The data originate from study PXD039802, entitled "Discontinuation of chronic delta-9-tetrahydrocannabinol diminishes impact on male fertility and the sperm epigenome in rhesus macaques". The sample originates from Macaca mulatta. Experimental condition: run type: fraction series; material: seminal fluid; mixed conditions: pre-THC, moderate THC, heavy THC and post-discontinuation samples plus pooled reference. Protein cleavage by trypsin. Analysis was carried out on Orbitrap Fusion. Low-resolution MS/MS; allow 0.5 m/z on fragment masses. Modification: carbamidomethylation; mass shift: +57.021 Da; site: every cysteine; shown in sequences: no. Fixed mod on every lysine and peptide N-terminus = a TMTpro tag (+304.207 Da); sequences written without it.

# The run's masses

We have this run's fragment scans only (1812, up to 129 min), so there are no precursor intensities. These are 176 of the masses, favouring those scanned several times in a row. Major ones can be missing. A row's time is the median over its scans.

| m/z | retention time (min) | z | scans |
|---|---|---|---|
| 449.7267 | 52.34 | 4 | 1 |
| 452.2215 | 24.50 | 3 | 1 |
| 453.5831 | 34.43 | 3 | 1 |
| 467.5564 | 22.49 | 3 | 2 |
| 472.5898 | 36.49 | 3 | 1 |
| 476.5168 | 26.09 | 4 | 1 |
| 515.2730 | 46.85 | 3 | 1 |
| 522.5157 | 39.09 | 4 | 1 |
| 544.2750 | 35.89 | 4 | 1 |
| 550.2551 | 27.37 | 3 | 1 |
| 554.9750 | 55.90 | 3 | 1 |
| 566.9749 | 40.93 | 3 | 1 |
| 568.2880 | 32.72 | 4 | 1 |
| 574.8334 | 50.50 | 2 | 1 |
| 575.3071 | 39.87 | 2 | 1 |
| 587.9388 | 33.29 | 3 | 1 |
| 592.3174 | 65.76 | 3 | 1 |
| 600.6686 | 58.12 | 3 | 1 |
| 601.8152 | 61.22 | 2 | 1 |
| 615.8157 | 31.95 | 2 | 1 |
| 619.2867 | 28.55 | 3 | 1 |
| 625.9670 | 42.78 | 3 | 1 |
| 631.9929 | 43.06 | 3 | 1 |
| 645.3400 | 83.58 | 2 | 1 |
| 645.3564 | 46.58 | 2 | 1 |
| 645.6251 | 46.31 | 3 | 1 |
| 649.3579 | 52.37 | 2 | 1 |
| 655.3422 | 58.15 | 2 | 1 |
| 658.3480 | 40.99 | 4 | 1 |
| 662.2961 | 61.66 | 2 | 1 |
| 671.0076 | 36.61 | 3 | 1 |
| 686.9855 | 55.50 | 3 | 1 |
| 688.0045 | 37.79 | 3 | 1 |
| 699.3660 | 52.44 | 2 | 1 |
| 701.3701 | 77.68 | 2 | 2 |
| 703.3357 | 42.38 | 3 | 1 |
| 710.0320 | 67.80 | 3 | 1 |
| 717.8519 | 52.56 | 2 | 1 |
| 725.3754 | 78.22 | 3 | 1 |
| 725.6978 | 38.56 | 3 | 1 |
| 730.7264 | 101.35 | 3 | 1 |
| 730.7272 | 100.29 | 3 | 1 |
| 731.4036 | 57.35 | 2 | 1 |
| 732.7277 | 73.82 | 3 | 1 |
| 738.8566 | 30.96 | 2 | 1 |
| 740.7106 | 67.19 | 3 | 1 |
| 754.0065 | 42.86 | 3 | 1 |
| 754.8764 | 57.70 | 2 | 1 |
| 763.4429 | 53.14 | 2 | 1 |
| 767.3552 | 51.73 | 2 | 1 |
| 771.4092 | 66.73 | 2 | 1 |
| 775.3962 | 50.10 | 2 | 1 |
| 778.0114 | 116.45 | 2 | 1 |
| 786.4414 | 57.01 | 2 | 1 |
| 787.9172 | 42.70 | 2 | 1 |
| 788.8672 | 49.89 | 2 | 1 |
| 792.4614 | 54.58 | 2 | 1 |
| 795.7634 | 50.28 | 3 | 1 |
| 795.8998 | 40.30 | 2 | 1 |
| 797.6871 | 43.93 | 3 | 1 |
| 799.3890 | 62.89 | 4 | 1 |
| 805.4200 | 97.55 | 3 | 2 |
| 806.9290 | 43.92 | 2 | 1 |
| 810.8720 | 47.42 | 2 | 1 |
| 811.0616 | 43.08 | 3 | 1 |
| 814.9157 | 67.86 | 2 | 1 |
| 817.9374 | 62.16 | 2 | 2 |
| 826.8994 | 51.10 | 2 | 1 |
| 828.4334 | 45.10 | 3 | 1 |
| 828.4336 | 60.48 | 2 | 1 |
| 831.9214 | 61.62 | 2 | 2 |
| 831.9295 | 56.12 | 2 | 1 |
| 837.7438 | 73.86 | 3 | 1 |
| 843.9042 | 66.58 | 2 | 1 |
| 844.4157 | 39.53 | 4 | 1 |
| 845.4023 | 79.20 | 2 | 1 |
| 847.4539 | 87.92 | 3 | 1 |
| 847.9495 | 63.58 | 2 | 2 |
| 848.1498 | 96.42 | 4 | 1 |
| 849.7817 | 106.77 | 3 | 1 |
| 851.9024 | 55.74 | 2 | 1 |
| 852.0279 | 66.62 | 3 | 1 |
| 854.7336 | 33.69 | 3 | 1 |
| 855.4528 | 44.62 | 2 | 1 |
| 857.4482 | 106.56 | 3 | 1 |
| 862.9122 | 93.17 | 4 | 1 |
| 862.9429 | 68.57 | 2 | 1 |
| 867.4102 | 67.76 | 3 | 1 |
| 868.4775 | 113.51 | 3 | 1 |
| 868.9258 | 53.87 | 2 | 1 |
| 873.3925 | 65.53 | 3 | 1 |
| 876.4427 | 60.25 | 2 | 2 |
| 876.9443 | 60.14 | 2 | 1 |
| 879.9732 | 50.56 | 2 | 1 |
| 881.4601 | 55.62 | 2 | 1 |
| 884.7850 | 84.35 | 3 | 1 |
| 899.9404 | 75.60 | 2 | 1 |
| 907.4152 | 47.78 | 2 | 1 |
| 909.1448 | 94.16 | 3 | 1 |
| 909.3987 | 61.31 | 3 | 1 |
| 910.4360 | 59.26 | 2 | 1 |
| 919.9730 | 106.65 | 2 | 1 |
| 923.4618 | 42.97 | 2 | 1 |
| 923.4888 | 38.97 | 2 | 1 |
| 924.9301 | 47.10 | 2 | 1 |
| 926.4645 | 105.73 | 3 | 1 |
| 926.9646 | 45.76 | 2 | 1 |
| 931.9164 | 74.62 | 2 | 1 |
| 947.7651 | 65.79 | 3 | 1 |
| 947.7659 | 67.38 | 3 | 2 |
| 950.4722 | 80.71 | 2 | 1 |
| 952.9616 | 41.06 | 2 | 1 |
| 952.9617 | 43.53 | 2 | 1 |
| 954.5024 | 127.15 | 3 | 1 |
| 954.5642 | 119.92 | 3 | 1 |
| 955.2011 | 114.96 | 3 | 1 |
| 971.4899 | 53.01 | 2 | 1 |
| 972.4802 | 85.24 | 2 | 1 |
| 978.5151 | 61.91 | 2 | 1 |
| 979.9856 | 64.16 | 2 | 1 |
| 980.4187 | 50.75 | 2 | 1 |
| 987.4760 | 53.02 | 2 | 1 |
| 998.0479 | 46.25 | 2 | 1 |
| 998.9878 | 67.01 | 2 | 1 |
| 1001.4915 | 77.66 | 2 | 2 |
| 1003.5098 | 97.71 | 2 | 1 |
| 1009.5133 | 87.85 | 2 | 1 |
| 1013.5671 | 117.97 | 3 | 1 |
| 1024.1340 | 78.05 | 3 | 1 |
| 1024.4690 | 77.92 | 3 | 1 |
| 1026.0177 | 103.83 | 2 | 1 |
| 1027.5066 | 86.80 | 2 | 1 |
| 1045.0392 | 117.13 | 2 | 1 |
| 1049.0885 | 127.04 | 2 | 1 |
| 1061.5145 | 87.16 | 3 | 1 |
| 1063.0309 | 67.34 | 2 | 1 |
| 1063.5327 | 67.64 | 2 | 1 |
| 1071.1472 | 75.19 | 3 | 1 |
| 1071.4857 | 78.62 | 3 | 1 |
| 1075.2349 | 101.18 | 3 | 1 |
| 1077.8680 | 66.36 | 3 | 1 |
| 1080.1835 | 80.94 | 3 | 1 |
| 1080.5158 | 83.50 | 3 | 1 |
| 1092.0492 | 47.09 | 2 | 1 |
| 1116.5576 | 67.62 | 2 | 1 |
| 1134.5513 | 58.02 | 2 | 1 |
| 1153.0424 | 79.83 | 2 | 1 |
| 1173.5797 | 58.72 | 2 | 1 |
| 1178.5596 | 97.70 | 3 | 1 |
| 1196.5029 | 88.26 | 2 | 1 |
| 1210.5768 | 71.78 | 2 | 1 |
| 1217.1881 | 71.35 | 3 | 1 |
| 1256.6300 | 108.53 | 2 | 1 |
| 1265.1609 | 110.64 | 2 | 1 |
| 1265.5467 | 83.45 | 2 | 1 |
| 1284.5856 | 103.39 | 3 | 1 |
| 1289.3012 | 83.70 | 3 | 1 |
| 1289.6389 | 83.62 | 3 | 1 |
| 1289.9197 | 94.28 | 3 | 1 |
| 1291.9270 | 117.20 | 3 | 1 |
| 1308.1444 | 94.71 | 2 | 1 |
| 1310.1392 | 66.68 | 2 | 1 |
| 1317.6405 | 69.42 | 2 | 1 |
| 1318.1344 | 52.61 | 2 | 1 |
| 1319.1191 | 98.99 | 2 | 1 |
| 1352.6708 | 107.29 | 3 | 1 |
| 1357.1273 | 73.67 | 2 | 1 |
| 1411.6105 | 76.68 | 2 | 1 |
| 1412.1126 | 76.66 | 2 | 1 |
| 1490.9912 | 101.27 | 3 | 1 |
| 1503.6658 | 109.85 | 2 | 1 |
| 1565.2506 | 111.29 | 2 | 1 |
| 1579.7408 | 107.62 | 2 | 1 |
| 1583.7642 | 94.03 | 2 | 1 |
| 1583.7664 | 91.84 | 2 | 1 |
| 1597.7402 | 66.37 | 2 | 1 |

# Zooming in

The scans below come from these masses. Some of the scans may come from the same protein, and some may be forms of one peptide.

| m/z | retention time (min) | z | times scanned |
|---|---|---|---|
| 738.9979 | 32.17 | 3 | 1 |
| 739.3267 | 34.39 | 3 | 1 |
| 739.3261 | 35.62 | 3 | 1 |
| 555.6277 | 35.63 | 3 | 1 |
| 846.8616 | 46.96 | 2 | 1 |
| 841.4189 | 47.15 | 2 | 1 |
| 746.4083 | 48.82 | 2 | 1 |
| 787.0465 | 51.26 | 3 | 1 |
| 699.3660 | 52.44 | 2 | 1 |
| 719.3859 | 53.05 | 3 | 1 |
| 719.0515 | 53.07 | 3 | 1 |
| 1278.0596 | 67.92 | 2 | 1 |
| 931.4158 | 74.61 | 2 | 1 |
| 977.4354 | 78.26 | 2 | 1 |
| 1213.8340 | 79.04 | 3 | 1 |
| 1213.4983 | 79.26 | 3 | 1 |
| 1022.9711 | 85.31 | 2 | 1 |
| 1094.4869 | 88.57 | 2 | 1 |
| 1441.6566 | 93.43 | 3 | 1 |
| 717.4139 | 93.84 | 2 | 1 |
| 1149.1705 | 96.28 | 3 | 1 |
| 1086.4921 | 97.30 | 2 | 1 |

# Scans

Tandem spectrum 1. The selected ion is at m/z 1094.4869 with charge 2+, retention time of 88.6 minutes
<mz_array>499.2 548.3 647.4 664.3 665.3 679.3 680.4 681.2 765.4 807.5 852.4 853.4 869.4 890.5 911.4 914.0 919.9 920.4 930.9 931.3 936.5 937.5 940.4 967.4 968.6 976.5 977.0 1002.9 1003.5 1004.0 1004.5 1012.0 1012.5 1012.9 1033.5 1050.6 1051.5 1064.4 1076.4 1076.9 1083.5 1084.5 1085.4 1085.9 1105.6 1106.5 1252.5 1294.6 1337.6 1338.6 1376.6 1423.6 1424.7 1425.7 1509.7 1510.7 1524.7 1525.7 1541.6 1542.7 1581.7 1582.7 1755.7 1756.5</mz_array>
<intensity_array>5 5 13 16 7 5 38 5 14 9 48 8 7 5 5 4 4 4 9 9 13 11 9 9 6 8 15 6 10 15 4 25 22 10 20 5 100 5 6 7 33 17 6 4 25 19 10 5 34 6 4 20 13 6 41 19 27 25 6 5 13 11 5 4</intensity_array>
Peak assignments: 664.3 y6, 765.4 y7, 1105.6 y10, 1252.5 y11, 1541.6 y13, 1755.7 y15, 548.3 b2, 647.4 b3, 807.5 b4, 936.5 b5, 1083.5 b6, 1294.6 b8, 1423.6 b9, 1524.7 b10, 1581.7 b11, 665.3 y6 isotope, 1084.5 b6 isotope, 1106.5 y10 isotope, 1424.7 b9 isotope, 1525.7 b10 isotope, 1542.7 y13 isotope, 1582.7 b11 isotope, 1756.5 y15 isotope
Call: QDVCEM[Oxidation]PNETGPCLAF (confident)

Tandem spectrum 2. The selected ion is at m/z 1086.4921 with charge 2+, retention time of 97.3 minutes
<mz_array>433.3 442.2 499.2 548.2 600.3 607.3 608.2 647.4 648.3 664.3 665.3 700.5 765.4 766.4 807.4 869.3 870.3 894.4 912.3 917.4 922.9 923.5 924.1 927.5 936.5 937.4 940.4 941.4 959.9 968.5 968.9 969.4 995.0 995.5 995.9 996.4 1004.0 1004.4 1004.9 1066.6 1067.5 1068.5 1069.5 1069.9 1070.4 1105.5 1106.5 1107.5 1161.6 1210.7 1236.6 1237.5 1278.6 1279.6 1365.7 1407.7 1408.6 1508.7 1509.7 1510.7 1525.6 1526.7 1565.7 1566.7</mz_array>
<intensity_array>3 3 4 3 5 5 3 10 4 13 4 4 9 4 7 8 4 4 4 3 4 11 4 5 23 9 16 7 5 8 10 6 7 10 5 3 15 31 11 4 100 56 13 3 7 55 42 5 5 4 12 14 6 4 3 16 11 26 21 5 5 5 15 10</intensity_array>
Compared with scan 1, the neutral mass is about 15.99 Da lighter. The peaks in common include scan 1's b2, b3, b4, b5, y6, y7 and y10. Moved by the same mass: scan 1's b6 to 1067.5, b8 to 1278.6, b9 to 1407.7, b10 to 1508.7, b11 to 1565.7.
Peak assignments: 607.3 y5, 664.3 y6, 765.4 y7, 894.4 y8, 1105.5 y10, 1236.6 y11, 1365.7 y12, 1525.6 y13, 433.3 b1, 548.2 b2, 647.4 b3, 807.4 b4, 936.5 b5, 1067.5 b6, 1278.6 b8, 1407.7 b9, 1508.7 b10, 1565.7 b11, 648.3 b3 isotope, 665.3 y6 isotope, 766.4 y7 isotope, 937.4 b5 isotope, 1068.5 b6 isotope, 1106.5 y10 isotope, 1279.6 b8 isotope, 1408.6 b9 isotope, 1509.7 b10 isotope, 1526.7 y13 isotope, 1566.7 b11 isotope
Call: QDVCEMPNETGPCLAF (confident)

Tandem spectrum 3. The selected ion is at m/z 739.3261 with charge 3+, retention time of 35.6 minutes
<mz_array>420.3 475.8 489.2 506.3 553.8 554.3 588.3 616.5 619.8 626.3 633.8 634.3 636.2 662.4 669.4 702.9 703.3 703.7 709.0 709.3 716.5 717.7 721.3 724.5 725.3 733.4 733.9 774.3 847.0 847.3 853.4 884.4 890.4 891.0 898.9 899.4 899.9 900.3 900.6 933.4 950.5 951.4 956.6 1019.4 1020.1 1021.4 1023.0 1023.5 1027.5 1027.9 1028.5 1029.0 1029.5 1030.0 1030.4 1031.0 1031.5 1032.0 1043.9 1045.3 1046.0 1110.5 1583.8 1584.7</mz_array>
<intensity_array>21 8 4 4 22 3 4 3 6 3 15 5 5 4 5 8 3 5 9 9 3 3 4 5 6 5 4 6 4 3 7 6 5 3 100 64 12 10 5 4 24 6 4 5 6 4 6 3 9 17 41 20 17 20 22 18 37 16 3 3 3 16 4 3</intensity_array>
Peak assignments: 506.3 y5, 669.4 y6, 853.4 y8, 950.5 y9, 475.8 y9^2, 1110.5 y10, 1583.8 y14, 898.9 y16^2, 420.3 b1, 553.8 b7^2, 633.8 b8^2, 884.4 b13^2, 616.5 b3-NH3, 847.0 b12-H2O^2, 951.4 y9 isotope, 1584.7 y14 isotope
Call: N[Deamidated]GRPCSECPPSYGGGCR (confident)

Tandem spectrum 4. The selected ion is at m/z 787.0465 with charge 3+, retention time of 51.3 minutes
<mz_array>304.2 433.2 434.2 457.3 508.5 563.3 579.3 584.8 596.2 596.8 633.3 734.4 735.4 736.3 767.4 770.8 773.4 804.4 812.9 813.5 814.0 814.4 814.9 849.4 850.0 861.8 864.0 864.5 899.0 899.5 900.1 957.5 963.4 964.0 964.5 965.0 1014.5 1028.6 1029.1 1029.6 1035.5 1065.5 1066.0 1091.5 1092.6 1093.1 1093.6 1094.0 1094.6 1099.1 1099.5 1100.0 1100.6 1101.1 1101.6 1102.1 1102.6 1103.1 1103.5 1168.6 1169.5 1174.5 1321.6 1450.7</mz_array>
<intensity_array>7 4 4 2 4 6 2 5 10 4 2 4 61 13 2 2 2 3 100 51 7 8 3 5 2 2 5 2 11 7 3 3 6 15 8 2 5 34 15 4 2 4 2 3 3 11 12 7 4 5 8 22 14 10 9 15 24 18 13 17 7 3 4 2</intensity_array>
Peak assignments: 304.2 y2, 433.2 y3, 633.3 y5, 957.5 y9, 1014.5 y10, 1168.6 y12, 584.8 y12^2, 812.9 y16^2, 899.0 y18^2, 963.4 y19^2, 563.3 b2, 735.4 b4, 849.4 b6, 1035.5 b7, 596.2 b8^2, 864.0 b15^2, 1028.6 b18^2, 1093.1 b19^2, 1174.5 b8-NH3, 736.3 b4 isotope, 1169.5 y12 isotope
Call: EEGDGGWRPGGPGAVAEEER (confident)

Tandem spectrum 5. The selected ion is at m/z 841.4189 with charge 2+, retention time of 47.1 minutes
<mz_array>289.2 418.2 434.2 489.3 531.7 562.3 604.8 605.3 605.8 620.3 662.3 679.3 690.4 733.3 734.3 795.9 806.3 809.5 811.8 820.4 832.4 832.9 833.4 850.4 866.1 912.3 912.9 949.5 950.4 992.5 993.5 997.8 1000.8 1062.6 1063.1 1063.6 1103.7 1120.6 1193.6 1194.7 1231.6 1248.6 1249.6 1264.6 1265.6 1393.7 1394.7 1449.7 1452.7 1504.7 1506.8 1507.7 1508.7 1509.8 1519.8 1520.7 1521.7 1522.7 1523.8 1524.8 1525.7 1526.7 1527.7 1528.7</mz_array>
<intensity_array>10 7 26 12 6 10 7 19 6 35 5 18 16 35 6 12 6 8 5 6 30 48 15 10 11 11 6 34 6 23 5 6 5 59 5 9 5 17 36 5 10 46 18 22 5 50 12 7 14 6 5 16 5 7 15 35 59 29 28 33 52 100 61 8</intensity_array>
Peak assignments: 289.2 y2, 418.2 y3, 489.3 y4, 620.3 y5, 733.3 y6, 992.5 y8, 1120.6 y9, 1248.6 y10, 434.2 b1, 562.3 b2, 690.4 b3, 850.4 b4, 949.5 b5, 1062.6 b6, 1193.6 b7, 1264.6 b8, 1393.7 b9, 1507.7 b10, 1231.6 y10-NH3, 662.3 a3, 832.4 y7 or b4-H2O, 734.3 y6 isotope, 950.4 b5 isotope, 993.5 y8 isotope, 1194.7 b7 isotope, 1249.6 y10 isotope, 1265.6 b8 isotope, 1394.7 b9 isotope, 1508.7 b10 isotope
Call: EQQCVIMAENR (confident)

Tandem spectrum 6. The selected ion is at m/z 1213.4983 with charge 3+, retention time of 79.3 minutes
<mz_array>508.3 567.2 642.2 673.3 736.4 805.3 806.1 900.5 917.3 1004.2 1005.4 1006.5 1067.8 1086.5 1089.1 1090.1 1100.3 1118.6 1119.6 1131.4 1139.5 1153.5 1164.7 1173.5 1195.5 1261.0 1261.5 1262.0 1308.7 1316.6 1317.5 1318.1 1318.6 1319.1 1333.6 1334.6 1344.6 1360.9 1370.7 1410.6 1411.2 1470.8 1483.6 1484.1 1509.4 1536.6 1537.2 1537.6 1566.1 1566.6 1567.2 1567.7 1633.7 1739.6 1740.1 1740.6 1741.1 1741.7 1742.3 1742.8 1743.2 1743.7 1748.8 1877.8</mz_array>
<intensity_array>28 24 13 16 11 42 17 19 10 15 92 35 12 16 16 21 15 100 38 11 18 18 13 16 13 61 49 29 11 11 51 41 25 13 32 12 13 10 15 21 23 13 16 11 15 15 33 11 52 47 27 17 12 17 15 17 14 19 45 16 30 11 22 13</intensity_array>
Peak assignments: 508.3 y2, 900.5 y5, 1086.5 y7, 1173.5 y8, 1333.6 y9, 1470.8 y10, 1067.8 y15^2, 1261.0 y18^2, 1317.5 y19^2, 917.3 y20^3, 1536.6 y22^2, 567.2 b2, 1005.4 b5, 1118.6 b6, 1344.6 b8, 1633.7 b10, 1748.8 b11, 1877.8 b12, 1153.5 b15^2, 1566.1 b22^2, 1308.7 y19-H2O^2, 1316.6 y9-NH3 or a8, 1006.5 b5 isotope, 1119.6 b6 isotope, 1334.6 y9 isotope
Call: FDYCDIPECEDECMHCSGENYDGK (confident)

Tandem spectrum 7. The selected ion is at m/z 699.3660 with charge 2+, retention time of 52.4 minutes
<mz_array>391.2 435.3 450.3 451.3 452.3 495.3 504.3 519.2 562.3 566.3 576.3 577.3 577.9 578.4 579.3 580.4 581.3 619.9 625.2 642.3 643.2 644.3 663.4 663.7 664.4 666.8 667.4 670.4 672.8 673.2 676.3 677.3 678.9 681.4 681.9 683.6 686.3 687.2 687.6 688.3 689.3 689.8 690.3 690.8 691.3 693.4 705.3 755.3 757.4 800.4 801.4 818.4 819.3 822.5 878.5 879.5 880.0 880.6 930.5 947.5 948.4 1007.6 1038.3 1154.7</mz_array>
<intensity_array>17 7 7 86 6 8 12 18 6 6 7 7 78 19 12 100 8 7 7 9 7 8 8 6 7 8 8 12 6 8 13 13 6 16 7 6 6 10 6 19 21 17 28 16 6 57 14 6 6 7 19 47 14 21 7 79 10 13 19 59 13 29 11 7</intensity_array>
Peak assignments: 451.3 y3, 580.4 y4, 693.4 y5, 822.5 y6, 879.5 y7, 519.2 b2, 576.3 b3, 705.3 b4, 818.4 b5, 947.5 b6, 562.3 y4-H2O, 687.6 b4-H2O, 690.3 prec-H2O^2, 452.3 y3 isotope, 581.3 y4 isotope, 819.3 b5 isotope, 948.4 b6 isotope
Call: ITGELEEM[Oxidation]R (probable)

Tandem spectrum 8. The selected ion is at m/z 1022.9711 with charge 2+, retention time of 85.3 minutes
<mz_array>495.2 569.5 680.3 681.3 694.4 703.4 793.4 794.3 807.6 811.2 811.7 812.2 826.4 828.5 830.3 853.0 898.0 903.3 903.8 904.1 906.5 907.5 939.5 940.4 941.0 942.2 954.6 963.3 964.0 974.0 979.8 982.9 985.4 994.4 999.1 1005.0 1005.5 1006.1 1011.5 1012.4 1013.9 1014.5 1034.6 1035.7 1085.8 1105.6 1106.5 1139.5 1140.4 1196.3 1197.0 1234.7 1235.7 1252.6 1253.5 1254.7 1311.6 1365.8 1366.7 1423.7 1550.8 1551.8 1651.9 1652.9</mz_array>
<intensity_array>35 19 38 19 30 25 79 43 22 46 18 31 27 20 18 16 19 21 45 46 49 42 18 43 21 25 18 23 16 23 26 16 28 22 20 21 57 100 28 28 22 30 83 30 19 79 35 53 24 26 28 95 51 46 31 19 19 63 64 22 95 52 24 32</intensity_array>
Peak assignments: 495.2 y4, 680.3 y6, 811.2 y7, 940.4 y8, 1011.5 y9, 1139.5 y10, 1252.6 y11, 694.4 b3, 793.4 b4, 906.5 b5, 1034.6 b6, 1105.6 b7, 1234.7 b8, 1365.8 b9, 1550.8 b11, 1651.9 b12, 994.4 y9-NH3, 1013.9 prec-H2O^2, 681.3 y6 isotope, 794.3 b4 isotope, 1035.7 b6 isotope, 1106.5 b7 isotope, 1140.4 y10 isotope, 1235.7 b8 isotope, 1253.5 y11 isotope, 1366.7 b9 isotope, 1551.8 b11 isotope
Call: EEMVLQAEMGQTCNT (confident)

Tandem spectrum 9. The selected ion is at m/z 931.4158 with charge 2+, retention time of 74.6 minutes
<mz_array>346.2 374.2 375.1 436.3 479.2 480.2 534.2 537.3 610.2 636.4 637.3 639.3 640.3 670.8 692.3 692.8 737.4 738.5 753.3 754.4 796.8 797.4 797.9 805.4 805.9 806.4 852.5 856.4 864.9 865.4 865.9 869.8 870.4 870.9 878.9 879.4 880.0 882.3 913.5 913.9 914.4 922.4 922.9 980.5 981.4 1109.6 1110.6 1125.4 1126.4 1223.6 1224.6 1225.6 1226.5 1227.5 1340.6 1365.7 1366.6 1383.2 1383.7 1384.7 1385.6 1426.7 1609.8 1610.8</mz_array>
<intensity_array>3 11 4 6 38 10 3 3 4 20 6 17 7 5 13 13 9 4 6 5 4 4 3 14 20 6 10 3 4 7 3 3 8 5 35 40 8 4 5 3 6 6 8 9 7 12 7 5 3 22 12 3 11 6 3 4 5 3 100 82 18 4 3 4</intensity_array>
Peak assignments: 479.2 y4, 639.3 y5, 753.3 y6, 882.3 y7, 1125.4 y9, 1226.5 y10, 1426.7 y12, 436.3 b1, 537.3 b2, 636.4 b3, 737.4 b4, 852.5 b5, 980.5 b6, 1109.6 b7, 1223.6 b8, 1383.7 b9, 1609.8 b11, 865.4 y7-NH3, 1365.7 b9-H2O, 1366.6 b9-NH3, 922.4 prec-H2O^2, 480.2 y4 isotope, 637.3 b3 isotope, 640.3 y5 isotope, 738.5 b4 isotope, 981.4 b6 isotope, 1110.6 b7 isotope, 1126.4 y9 isotope, 1224.6 b8 isotope, 1227.5 y10 isotope, 1384.7 b9 isotope
Call: MTVTDQENCPEFS (confident)

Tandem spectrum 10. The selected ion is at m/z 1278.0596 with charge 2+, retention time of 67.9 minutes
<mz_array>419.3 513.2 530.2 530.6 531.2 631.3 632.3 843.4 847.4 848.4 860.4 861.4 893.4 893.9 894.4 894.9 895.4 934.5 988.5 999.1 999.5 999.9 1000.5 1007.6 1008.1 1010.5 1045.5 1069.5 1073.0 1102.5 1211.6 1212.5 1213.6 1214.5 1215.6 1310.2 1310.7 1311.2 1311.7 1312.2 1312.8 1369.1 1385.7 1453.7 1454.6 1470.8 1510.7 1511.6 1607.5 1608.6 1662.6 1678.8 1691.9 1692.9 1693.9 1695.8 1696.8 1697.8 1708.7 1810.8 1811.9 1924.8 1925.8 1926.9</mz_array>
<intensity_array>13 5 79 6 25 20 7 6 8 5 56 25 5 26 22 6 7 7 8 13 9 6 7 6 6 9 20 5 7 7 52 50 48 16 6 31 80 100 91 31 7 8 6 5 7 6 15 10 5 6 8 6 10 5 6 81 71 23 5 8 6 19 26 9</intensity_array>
Peak assignments: 530.2 y4, 847.4 y7, 1010.5 y8, 1453.7 y11, 1510.7 y12, 1695.8 y14, 1810.8 y15, 1924.8 y16, 419.3 b1, 631.3 b3, 860.4 b5, 1045.5 b7, 1102.5 b8, 1385.7 b10, 1708.7 b12, 513.2 y4-NH3, 1678.8 y14-NH3, 843.4 b5-NH3, 632.3 b3 isotope, 861.4 b5 isotope, 1511.6 y12 isotope, 1696.8 y14 isotope, 1811.9 y15 isotope, 1925.8 y16 isotope
Call: NPDNDGQGPWCYTTDPEER (confident)

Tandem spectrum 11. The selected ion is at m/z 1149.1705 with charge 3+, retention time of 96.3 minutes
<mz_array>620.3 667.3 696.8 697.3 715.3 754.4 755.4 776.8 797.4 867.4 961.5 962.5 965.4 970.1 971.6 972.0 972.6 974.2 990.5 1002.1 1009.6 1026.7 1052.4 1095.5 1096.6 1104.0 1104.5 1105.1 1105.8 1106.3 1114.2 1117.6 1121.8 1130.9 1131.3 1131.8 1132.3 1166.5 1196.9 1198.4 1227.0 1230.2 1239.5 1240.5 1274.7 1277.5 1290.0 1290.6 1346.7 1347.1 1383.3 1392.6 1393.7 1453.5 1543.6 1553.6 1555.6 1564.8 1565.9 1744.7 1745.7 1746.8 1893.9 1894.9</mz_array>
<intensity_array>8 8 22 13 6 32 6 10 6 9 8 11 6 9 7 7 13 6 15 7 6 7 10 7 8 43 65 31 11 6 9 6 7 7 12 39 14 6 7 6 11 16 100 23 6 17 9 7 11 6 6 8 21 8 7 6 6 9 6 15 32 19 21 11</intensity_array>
Peak assignments: 667.3 y5, 754.4 y6, 867.4 y7, 1052.4 y9, 1166.5 y10, 1392.6 y12, 696.8 y12^2, 776.8 y13^2, 1104.0 y19^2, 797.4 b4, 1026.7 b6, 1239.5 b8, 620.3 b8^2, 1564.8 b11, 1893.9 b14, 1290.0 b20^2, 1346.7 b21^2, 1277.5 y11-H2O, 1131.8 b17-H2O^2, 1553.6 b25-H2O^2, 755.4 y6 isotope, 1240.5 b8 isotope, 1565.9 b11 isotope, 1894.9 b14 isotope
Call: DDFDNDNVPDIDDVCPENNAISETDFR (probable)

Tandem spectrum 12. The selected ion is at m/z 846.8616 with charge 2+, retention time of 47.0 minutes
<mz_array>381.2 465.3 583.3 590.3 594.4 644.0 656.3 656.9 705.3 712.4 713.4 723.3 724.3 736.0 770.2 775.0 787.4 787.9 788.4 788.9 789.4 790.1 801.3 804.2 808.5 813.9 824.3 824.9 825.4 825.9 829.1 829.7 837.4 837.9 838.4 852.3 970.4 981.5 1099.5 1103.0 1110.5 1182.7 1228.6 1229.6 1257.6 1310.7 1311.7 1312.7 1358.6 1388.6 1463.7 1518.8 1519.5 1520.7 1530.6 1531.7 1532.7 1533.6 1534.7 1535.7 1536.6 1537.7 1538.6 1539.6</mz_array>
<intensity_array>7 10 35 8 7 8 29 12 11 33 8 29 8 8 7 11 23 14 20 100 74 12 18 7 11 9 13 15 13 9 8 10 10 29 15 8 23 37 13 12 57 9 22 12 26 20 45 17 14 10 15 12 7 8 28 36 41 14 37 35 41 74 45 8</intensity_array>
Peak assignments: 583.3 y4, 712.4 y5, 970.4 y7, 1099.5 y8, 1228.6 y9, 465.3 b1, 594.4 b2, 723.3 b3, 852.3 b4, 981.5 b5, 1110.5 b6, 1257.6 b7, 1358.6 b8, 1518.8 b9, 824.3 y6-NH3, 705.3 b3-H2O, 837.9 prec-H2O^2, 713.4 y5 isotope, 724.3 b3 isotope, 1229.6 y9 isotope
Call: CEEEEEFTCR (confident)

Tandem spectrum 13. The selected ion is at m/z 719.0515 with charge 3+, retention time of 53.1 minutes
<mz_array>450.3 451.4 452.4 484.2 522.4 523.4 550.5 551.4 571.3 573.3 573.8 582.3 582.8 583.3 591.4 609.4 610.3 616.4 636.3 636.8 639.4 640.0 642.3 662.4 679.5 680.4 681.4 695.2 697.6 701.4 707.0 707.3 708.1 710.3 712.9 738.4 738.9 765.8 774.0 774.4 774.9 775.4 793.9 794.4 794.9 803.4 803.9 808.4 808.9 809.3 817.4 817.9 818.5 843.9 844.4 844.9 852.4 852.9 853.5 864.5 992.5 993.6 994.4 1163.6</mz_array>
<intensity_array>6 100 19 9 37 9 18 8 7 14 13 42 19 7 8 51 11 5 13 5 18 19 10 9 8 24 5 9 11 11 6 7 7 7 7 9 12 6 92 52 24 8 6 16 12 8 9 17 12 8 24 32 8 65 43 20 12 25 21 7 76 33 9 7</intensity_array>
Peak assignments: 451.4 y1, 522.4 y2, 609.4 y3, 680.4 y4, 1163.6 y8, 582.3 y8^2, 864.5 b5, 992.5 b6, 738.4 b10^2, 774.0 b11^2, 817.4 b12^2, 852.9 b13^2, 591.4 y3-H2O, 662.4 y4-H2O, 843.9 b13-H2O^2, 636.3 a3, 808.4 y5 or b12-H2O^2, 452.4 y1 isotope, 523.4 y2 isotope, 610.3 y3 isotope, 681.4 y4 isotope, 993.6 b6 isotope
Call: TEESLQPEEQASAK (confident)

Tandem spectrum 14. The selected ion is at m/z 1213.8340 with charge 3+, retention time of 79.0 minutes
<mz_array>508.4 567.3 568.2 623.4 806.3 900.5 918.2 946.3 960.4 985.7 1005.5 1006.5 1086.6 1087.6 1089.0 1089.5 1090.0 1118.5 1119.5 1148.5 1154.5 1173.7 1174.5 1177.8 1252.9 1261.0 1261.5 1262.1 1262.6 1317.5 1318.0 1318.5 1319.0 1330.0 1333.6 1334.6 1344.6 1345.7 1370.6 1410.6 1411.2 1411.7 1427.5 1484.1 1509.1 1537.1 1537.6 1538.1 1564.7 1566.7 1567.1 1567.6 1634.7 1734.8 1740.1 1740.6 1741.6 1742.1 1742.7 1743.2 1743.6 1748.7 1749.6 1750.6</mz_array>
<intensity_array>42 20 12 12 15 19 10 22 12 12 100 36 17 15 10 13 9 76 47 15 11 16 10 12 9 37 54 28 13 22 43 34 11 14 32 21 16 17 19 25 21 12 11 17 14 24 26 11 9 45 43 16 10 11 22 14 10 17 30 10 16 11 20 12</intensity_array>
Peak assignments: none
Call: unknown

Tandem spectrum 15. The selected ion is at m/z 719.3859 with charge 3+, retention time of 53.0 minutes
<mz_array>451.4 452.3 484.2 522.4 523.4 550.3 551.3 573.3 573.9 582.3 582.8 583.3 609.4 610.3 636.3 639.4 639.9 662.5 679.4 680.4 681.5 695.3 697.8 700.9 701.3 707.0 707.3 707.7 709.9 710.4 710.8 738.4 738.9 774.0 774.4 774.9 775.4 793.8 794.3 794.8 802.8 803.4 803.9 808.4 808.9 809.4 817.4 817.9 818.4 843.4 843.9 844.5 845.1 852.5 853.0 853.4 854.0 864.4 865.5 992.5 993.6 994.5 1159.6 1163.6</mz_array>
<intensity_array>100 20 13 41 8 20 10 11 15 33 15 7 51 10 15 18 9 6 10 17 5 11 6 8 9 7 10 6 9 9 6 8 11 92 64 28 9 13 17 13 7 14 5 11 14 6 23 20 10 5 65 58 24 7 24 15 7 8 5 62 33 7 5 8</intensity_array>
Peak assignments: 451.4 y1, 522.4 y2, 609.4 y3, 680.4 y4, 1163.6 y8, 582.3 y8^2, 864.4 b5, 992.5 b6, 738.9 b10^2, 774.0 b11^2, 817.4 b12^2, 853.0 b13^2, 662.5 y4-H2O, 843.9 b13-H2O^2, 636.3 a3, 808.4 y5 or b12-H2O^2, 452.3 y1 isotope, 523.4 y2 isotope, 610.3 y3 isotope, 681.5 y4 isotope, 865.5 b5 isotope, 993.6 b6 isotope
Call: TEESLQPEEQASAK picked at isotope +1 (confident)

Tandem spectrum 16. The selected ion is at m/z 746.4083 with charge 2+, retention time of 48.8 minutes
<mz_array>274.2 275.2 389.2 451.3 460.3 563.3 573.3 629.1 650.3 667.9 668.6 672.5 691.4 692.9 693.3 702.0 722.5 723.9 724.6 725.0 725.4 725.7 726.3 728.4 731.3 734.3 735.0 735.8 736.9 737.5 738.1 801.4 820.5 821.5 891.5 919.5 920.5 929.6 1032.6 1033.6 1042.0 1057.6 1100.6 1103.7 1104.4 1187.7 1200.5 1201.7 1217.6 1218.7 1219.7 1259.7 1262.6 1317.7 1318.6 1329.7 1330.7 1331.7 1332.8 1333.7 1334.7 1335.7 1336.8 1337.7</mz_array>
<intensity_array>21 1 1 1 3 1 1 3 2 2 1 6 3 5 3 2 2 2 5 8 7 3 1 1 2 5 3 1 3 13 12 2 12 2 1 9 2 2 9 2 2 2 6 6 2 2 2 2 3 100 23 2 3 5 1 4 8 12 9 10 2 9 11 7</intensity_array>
Peak assignments: 274.2 y2, 460.3 y4, 672.5 y6, 801.4 y7, 929.6 y8, 1100.6 y10, 563.3 b3, 691.4 b4, 820.5 b5, 919.5 b6, 1032.6 b7, 1103.7 b8, 1218.7 b9, 1317.7 b10, 1201.7 b9-NH3, 737.5 prec-H2O^2, 821.5 b5 isotope, 920.5 b6 isotope, 1033.6 b7 isotope, 1219.7 b9 isotope, 1318.6 b10 isotope
Call: SGNQEVLADVR (confident)

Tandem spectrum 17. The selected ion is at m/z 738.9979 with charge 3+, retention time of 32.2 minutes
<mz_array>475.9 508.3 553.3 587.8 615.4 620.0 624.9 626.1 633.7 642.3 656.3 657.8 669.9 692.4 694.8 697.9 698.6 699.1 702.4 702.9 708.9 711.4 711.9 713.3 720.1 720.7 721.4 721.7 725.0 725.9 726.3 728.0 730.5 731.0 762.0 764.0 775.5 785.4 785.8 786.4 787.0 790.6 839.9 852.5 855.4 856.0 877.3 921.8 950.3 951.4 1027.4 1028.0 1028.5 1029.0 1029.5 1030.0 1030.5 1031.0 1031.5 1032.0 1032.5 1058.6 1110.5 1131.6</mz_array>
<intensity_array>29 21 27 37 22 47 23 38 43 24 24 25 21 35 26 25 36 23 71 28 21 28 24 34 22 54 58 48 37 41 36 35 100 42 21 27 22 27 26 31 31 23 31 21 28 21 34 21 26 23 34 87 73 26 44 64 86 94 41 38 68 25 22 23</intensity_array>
Relative to scan 3, this peptide measures about 0.98 Da lighter. Shared peaks include scan 3's b8^2, y9, y9^2 and y10.
Peak assignments: 950.3 y9, 475.9 y9^2, 1110.5 y10, 553.3 b7^2, 633.7 b8^2, 730.5 b10^2, 855.4 b12^2, 615.4 b3-NH3, 711.4 b4-H2O
Call: NGRPCSECPPSYGGGCR (probable)

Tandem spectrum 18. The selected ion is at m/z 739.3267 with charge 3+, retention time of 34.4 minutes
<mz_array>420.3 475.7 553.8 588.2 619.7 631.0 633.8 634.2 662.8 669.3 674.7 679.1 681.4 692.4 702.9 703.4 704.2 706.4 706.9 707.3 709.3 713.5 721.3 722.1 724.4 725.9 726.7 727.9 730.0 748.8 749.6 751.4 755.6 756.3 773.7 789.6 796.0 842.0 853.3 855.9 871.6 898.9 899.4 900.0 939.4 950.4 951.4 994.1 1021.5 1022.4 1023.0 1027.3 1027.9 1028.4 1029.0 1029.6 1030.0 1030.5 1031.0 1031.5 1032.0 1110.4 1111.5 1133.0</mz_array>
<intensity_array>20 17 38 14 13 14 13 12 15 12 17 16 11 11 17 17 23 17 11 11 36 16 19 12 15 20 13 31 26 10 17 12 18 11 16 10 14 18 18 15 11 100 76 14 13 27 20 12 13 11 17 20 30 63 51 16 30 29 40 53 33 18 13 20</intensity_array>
The same precursor as scan 3. Shared peaks include scan 3's b7^2, b8^2, y6, y8, y9, y9^2, y10 and y16^2.
Peak assignments: 669.3 y6, 756.3 y7, 853.3 y8, 950.4 y9, 475.7 y9^2, 1110.4 y10, 898.9 y16^2, 420.3 b1, 553.8 b7^2, 633.8 b8^2, 855.9 b12^2, 1021.5 b16^2, 951.4 y9 isotope, 1111.5 y10 isotope
Call: N[Deamidated]GRPCSECPPSYGGGCR (probable)

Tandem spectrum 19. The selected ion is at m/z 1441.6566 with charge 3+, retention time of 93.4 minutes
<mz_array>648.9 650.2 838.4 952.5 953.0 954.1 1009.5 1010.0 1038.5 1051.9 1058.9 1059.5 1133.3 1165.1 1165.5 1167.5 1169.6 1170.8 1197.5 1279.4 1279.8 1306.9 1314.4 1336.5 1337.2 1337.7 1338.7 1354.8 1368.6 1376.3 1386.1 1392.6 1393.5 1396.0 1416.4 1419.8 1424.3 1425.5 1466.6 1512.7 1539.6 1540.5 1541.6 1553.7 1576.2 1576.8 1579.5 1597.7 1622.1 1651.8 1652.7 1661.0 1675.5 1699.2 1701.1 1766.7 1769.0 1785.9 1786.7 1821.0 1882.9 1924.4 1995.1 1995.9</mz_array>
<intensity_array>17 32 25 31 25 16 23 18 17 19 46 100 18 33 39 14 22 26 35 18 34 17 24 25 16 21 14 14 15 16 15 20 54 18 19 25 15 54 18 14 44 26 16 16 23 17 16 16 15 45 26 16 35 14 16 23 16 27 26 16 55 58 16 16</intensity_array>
Peak assignments: 1392.6 y12, 1651.8 y14, 1766.7 y15, 952.5 b11^2, 1009.5 b12^2, 1059.5 b13^2, 1165.1 b15^2, 1279.4 b17^2, 1336.5 b18^2, 1386.1 b19^2, 1466.6 b20^2, 1579.5 b22^2, 1652.7 y14 isotope
Call: GDICKDDFDNDNVPDIDDVCPENNAISETDFR (probable)

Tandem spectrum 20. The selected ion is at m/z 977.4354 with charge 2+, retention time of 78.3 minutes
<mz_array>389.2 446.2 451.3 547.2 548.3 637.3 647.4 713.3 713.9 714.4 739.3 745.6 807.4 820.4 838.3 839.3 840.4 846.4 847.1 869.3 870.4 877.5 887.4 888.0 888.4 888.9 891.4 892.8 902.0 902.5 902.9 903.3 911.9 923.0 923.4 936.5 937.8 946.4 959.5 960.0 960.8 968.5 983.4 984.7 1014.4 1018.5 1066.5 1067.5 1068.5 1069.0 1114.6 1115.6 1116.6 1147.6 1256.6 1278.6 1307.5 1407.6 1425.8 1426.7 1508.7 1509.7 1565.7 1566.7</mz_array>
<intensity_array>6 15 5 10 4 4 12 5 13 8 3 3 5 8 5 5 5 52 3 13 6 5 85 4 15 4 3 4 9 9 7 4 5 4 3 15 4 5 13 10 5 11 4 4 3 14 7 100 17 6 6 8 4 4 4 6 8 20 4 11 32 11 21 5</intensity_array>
Compared with scan 2, the neutral mass is about 218.11 Da lighter. Recurring here: scan 2's b3, b4, b5, b6, b8, b9, b10 and b11. Shifted by that mass: that scan's y5 to 389.2 (y3 here), y6 to 446.2 (y4 here), y7 to 547.2 (y5 here), y10 to 887.4 (y8 here), y11 to 1018.5 (y9 here).
Peak assignments: 389.2 y3, 446.2 y4, 547.2 y5, 887.4 y8, 1018.5 y9, 1307.5 y11, 548.3 b2, 647.4 b3, 807.4 b4, 936.5 b5, 1067.5 b6, 1278.6 b8, 1407.6 b9, 1508.7 b10, 1565.7 b11, 869.3 y8-H2O, 968.5 prec-H2O^2, 1068.5 b6 isotope, 1509.7 b10 isotope, 1566.7 b11 isotope
Call: QDVCEMPNETGPCL (confident)

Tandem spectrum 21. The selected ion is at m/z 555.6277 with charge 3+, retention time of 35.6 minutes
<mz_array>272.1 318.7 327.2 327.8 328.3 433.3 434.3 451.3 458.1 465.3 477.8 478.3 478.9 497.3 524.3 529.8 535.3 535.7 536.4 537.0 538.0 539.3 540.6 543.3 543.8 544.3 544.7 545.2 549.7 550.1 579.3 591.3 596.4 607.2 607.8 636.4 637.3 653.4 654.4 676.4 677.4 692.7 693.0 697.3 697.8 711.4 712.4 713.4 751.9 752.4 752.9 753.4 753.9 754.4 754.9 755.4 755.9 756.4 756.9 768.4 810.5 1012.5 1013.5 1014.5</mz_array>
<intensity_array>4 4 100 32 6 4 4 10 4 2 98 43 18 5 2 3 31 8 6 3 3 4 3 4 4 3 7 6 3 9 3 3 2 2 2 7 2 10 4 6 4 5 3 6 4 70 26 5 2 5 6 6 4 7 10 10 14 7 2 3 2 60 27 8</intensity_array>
Peak assignments: 272.1 y2, 653.4 y5, 327.2 y5^2, 768.4 y6, 477.8 y8^2, 535.3 y9^2, 433.3 b1, 596.4 b2, 711.4 b3, 810.5 b4, 1012.5 b6, 579.3 b2-NH3, 654.4 y5 isotope, 712.4 b3 isotope, 1013.5 b6 isotope
Call: QYDVSDPQRPR (confident)

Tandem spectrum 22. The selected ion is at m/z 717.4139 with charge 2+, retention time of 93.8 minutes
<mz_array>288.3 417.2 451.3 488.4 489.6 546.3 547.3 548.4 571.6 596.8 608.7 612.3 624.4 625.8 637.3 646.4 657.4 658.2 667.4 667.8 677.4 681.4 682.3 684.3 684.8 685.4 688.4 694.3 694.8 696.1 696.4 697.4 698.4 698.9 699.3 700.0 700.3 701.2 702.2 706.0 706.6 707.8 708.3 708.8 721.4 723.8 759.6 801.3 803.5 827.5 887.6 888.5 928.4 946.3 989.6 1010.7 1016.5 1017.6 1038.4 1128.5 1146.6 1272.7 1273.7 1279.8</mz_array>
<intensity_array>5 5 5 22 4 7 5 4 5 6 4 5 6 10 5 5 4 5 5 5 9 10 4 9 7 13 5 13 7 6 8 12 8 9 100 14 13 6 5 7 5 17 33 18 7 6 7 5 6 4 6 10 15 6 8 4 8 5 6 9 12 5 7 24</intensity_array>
Peak assignments: 288.3 y2, 417.2 y3, 546.3 y4, 887.6 y7, 1016.5 y8, 646.4 b3, 759.6 b4, 888.5 b5, 1146.6 b7, 657.4 y5-H2O, 1128.5 b7-H2O, 989.6 a6, 708.3 prec-H2O^2
Call: IEVLEEELR (probable)

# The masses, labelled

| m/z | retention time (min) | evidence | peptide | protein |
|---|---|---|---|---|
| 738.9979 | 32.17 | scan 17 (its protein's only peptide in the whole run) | NGRPCSECPPSYGGGCR | CRISPLD2 (rests on one peptide) |
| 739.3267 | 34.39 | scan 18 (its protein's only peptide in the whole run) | N[Deamidated]GRPCSECPPSYGGGCR | CRISPLD2 (rests on one peptide) |
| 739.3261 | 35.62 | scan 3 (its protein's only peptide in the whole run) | N[Deamidated]GRPCSECPPSYGGGCR | CRISPLD2 (rests on one peptide) |
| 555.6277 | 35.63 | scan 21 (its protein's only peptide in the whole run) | QYDVSDPQRPR | SELENBP1 (rests on one peptide) |
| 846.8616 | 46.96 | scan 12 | CEEEEEFTCR | PLG |
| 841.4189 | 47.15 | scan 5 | EQQCVIMAENR | PLG |
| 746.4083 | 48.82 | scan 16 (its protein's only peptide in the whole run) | SGNQEVLADVR | NADSYN1 (rests on one peptide) |
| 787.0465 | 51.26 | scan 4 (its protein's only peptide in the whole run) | EEGDGGWRPGGPGAVAEEER | JMJD8 (rests on one peptide) |
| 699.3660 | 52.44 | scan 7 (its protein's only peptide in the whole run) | ITGELEEM[Oxidation]R | SYNE3 (rests on one peptide) |
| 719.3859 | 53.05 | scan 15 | TEESLQPEEQASAK picked at isotope +1 | Complement C3 (A0A5F7ZKP5) |
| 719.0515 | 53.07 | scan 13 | TEESLQPEEQASAK | Complement C3 (A0A5F7ZKP5) |
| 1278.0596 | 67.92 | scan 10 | NPDNDGQGPWCYTTDPEER | PLG |
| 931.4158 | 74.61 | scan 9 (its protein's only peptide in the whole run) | MTVTDQENCPEFS | APOD (rests on one peptide) |
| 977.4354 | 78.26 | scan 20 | QDVCEMPNETGPCL | EPPIN |
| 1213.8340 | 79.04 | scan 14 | unknown | - |
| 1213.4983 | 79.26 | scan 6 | FDYCDIPECEDECMHCSGENYDGK | PLG |
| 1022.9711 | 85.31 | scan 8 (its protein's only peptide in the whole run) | EEMVLQAEMGQTCNT | SRPX (rests on one peptide) |
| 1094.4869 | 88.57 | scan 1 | QDVCEM[Oxidation]PNETGPCLAF | EPPIN |
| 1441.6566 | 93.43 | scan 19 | GDICKDDFDNDNVPDIDDVCPENNAISETDFR | THBS2 |
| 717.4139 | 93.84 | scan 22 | IEVLEEELR | - |
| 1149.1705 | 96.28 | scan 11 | DDFDNDNVPDIDDVCPENNAISETDFR | THBS2 |
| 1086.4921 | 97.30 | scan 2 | QDVCEMPNETGPCLAF | EPPIN |

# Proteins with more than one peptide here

- Scans 1, 2 and 20: 2 peptides of Eppin (EPPIN, Q9BDL1). These scans cover residues 74-89 of its 133 residues.
- Scans 5, 6, 10 and 12: 4 peptides of Plasminogen (PLG, P12545). These scans cover residues 53-62, 70-80 and 154-196 of its 810 residues.
- Scans 11 and 19: 2 peptides of Thrombospondin-2 (THBS2, A0A5F8A6G6). These scans cover residues 929-960 of its 1172 residues.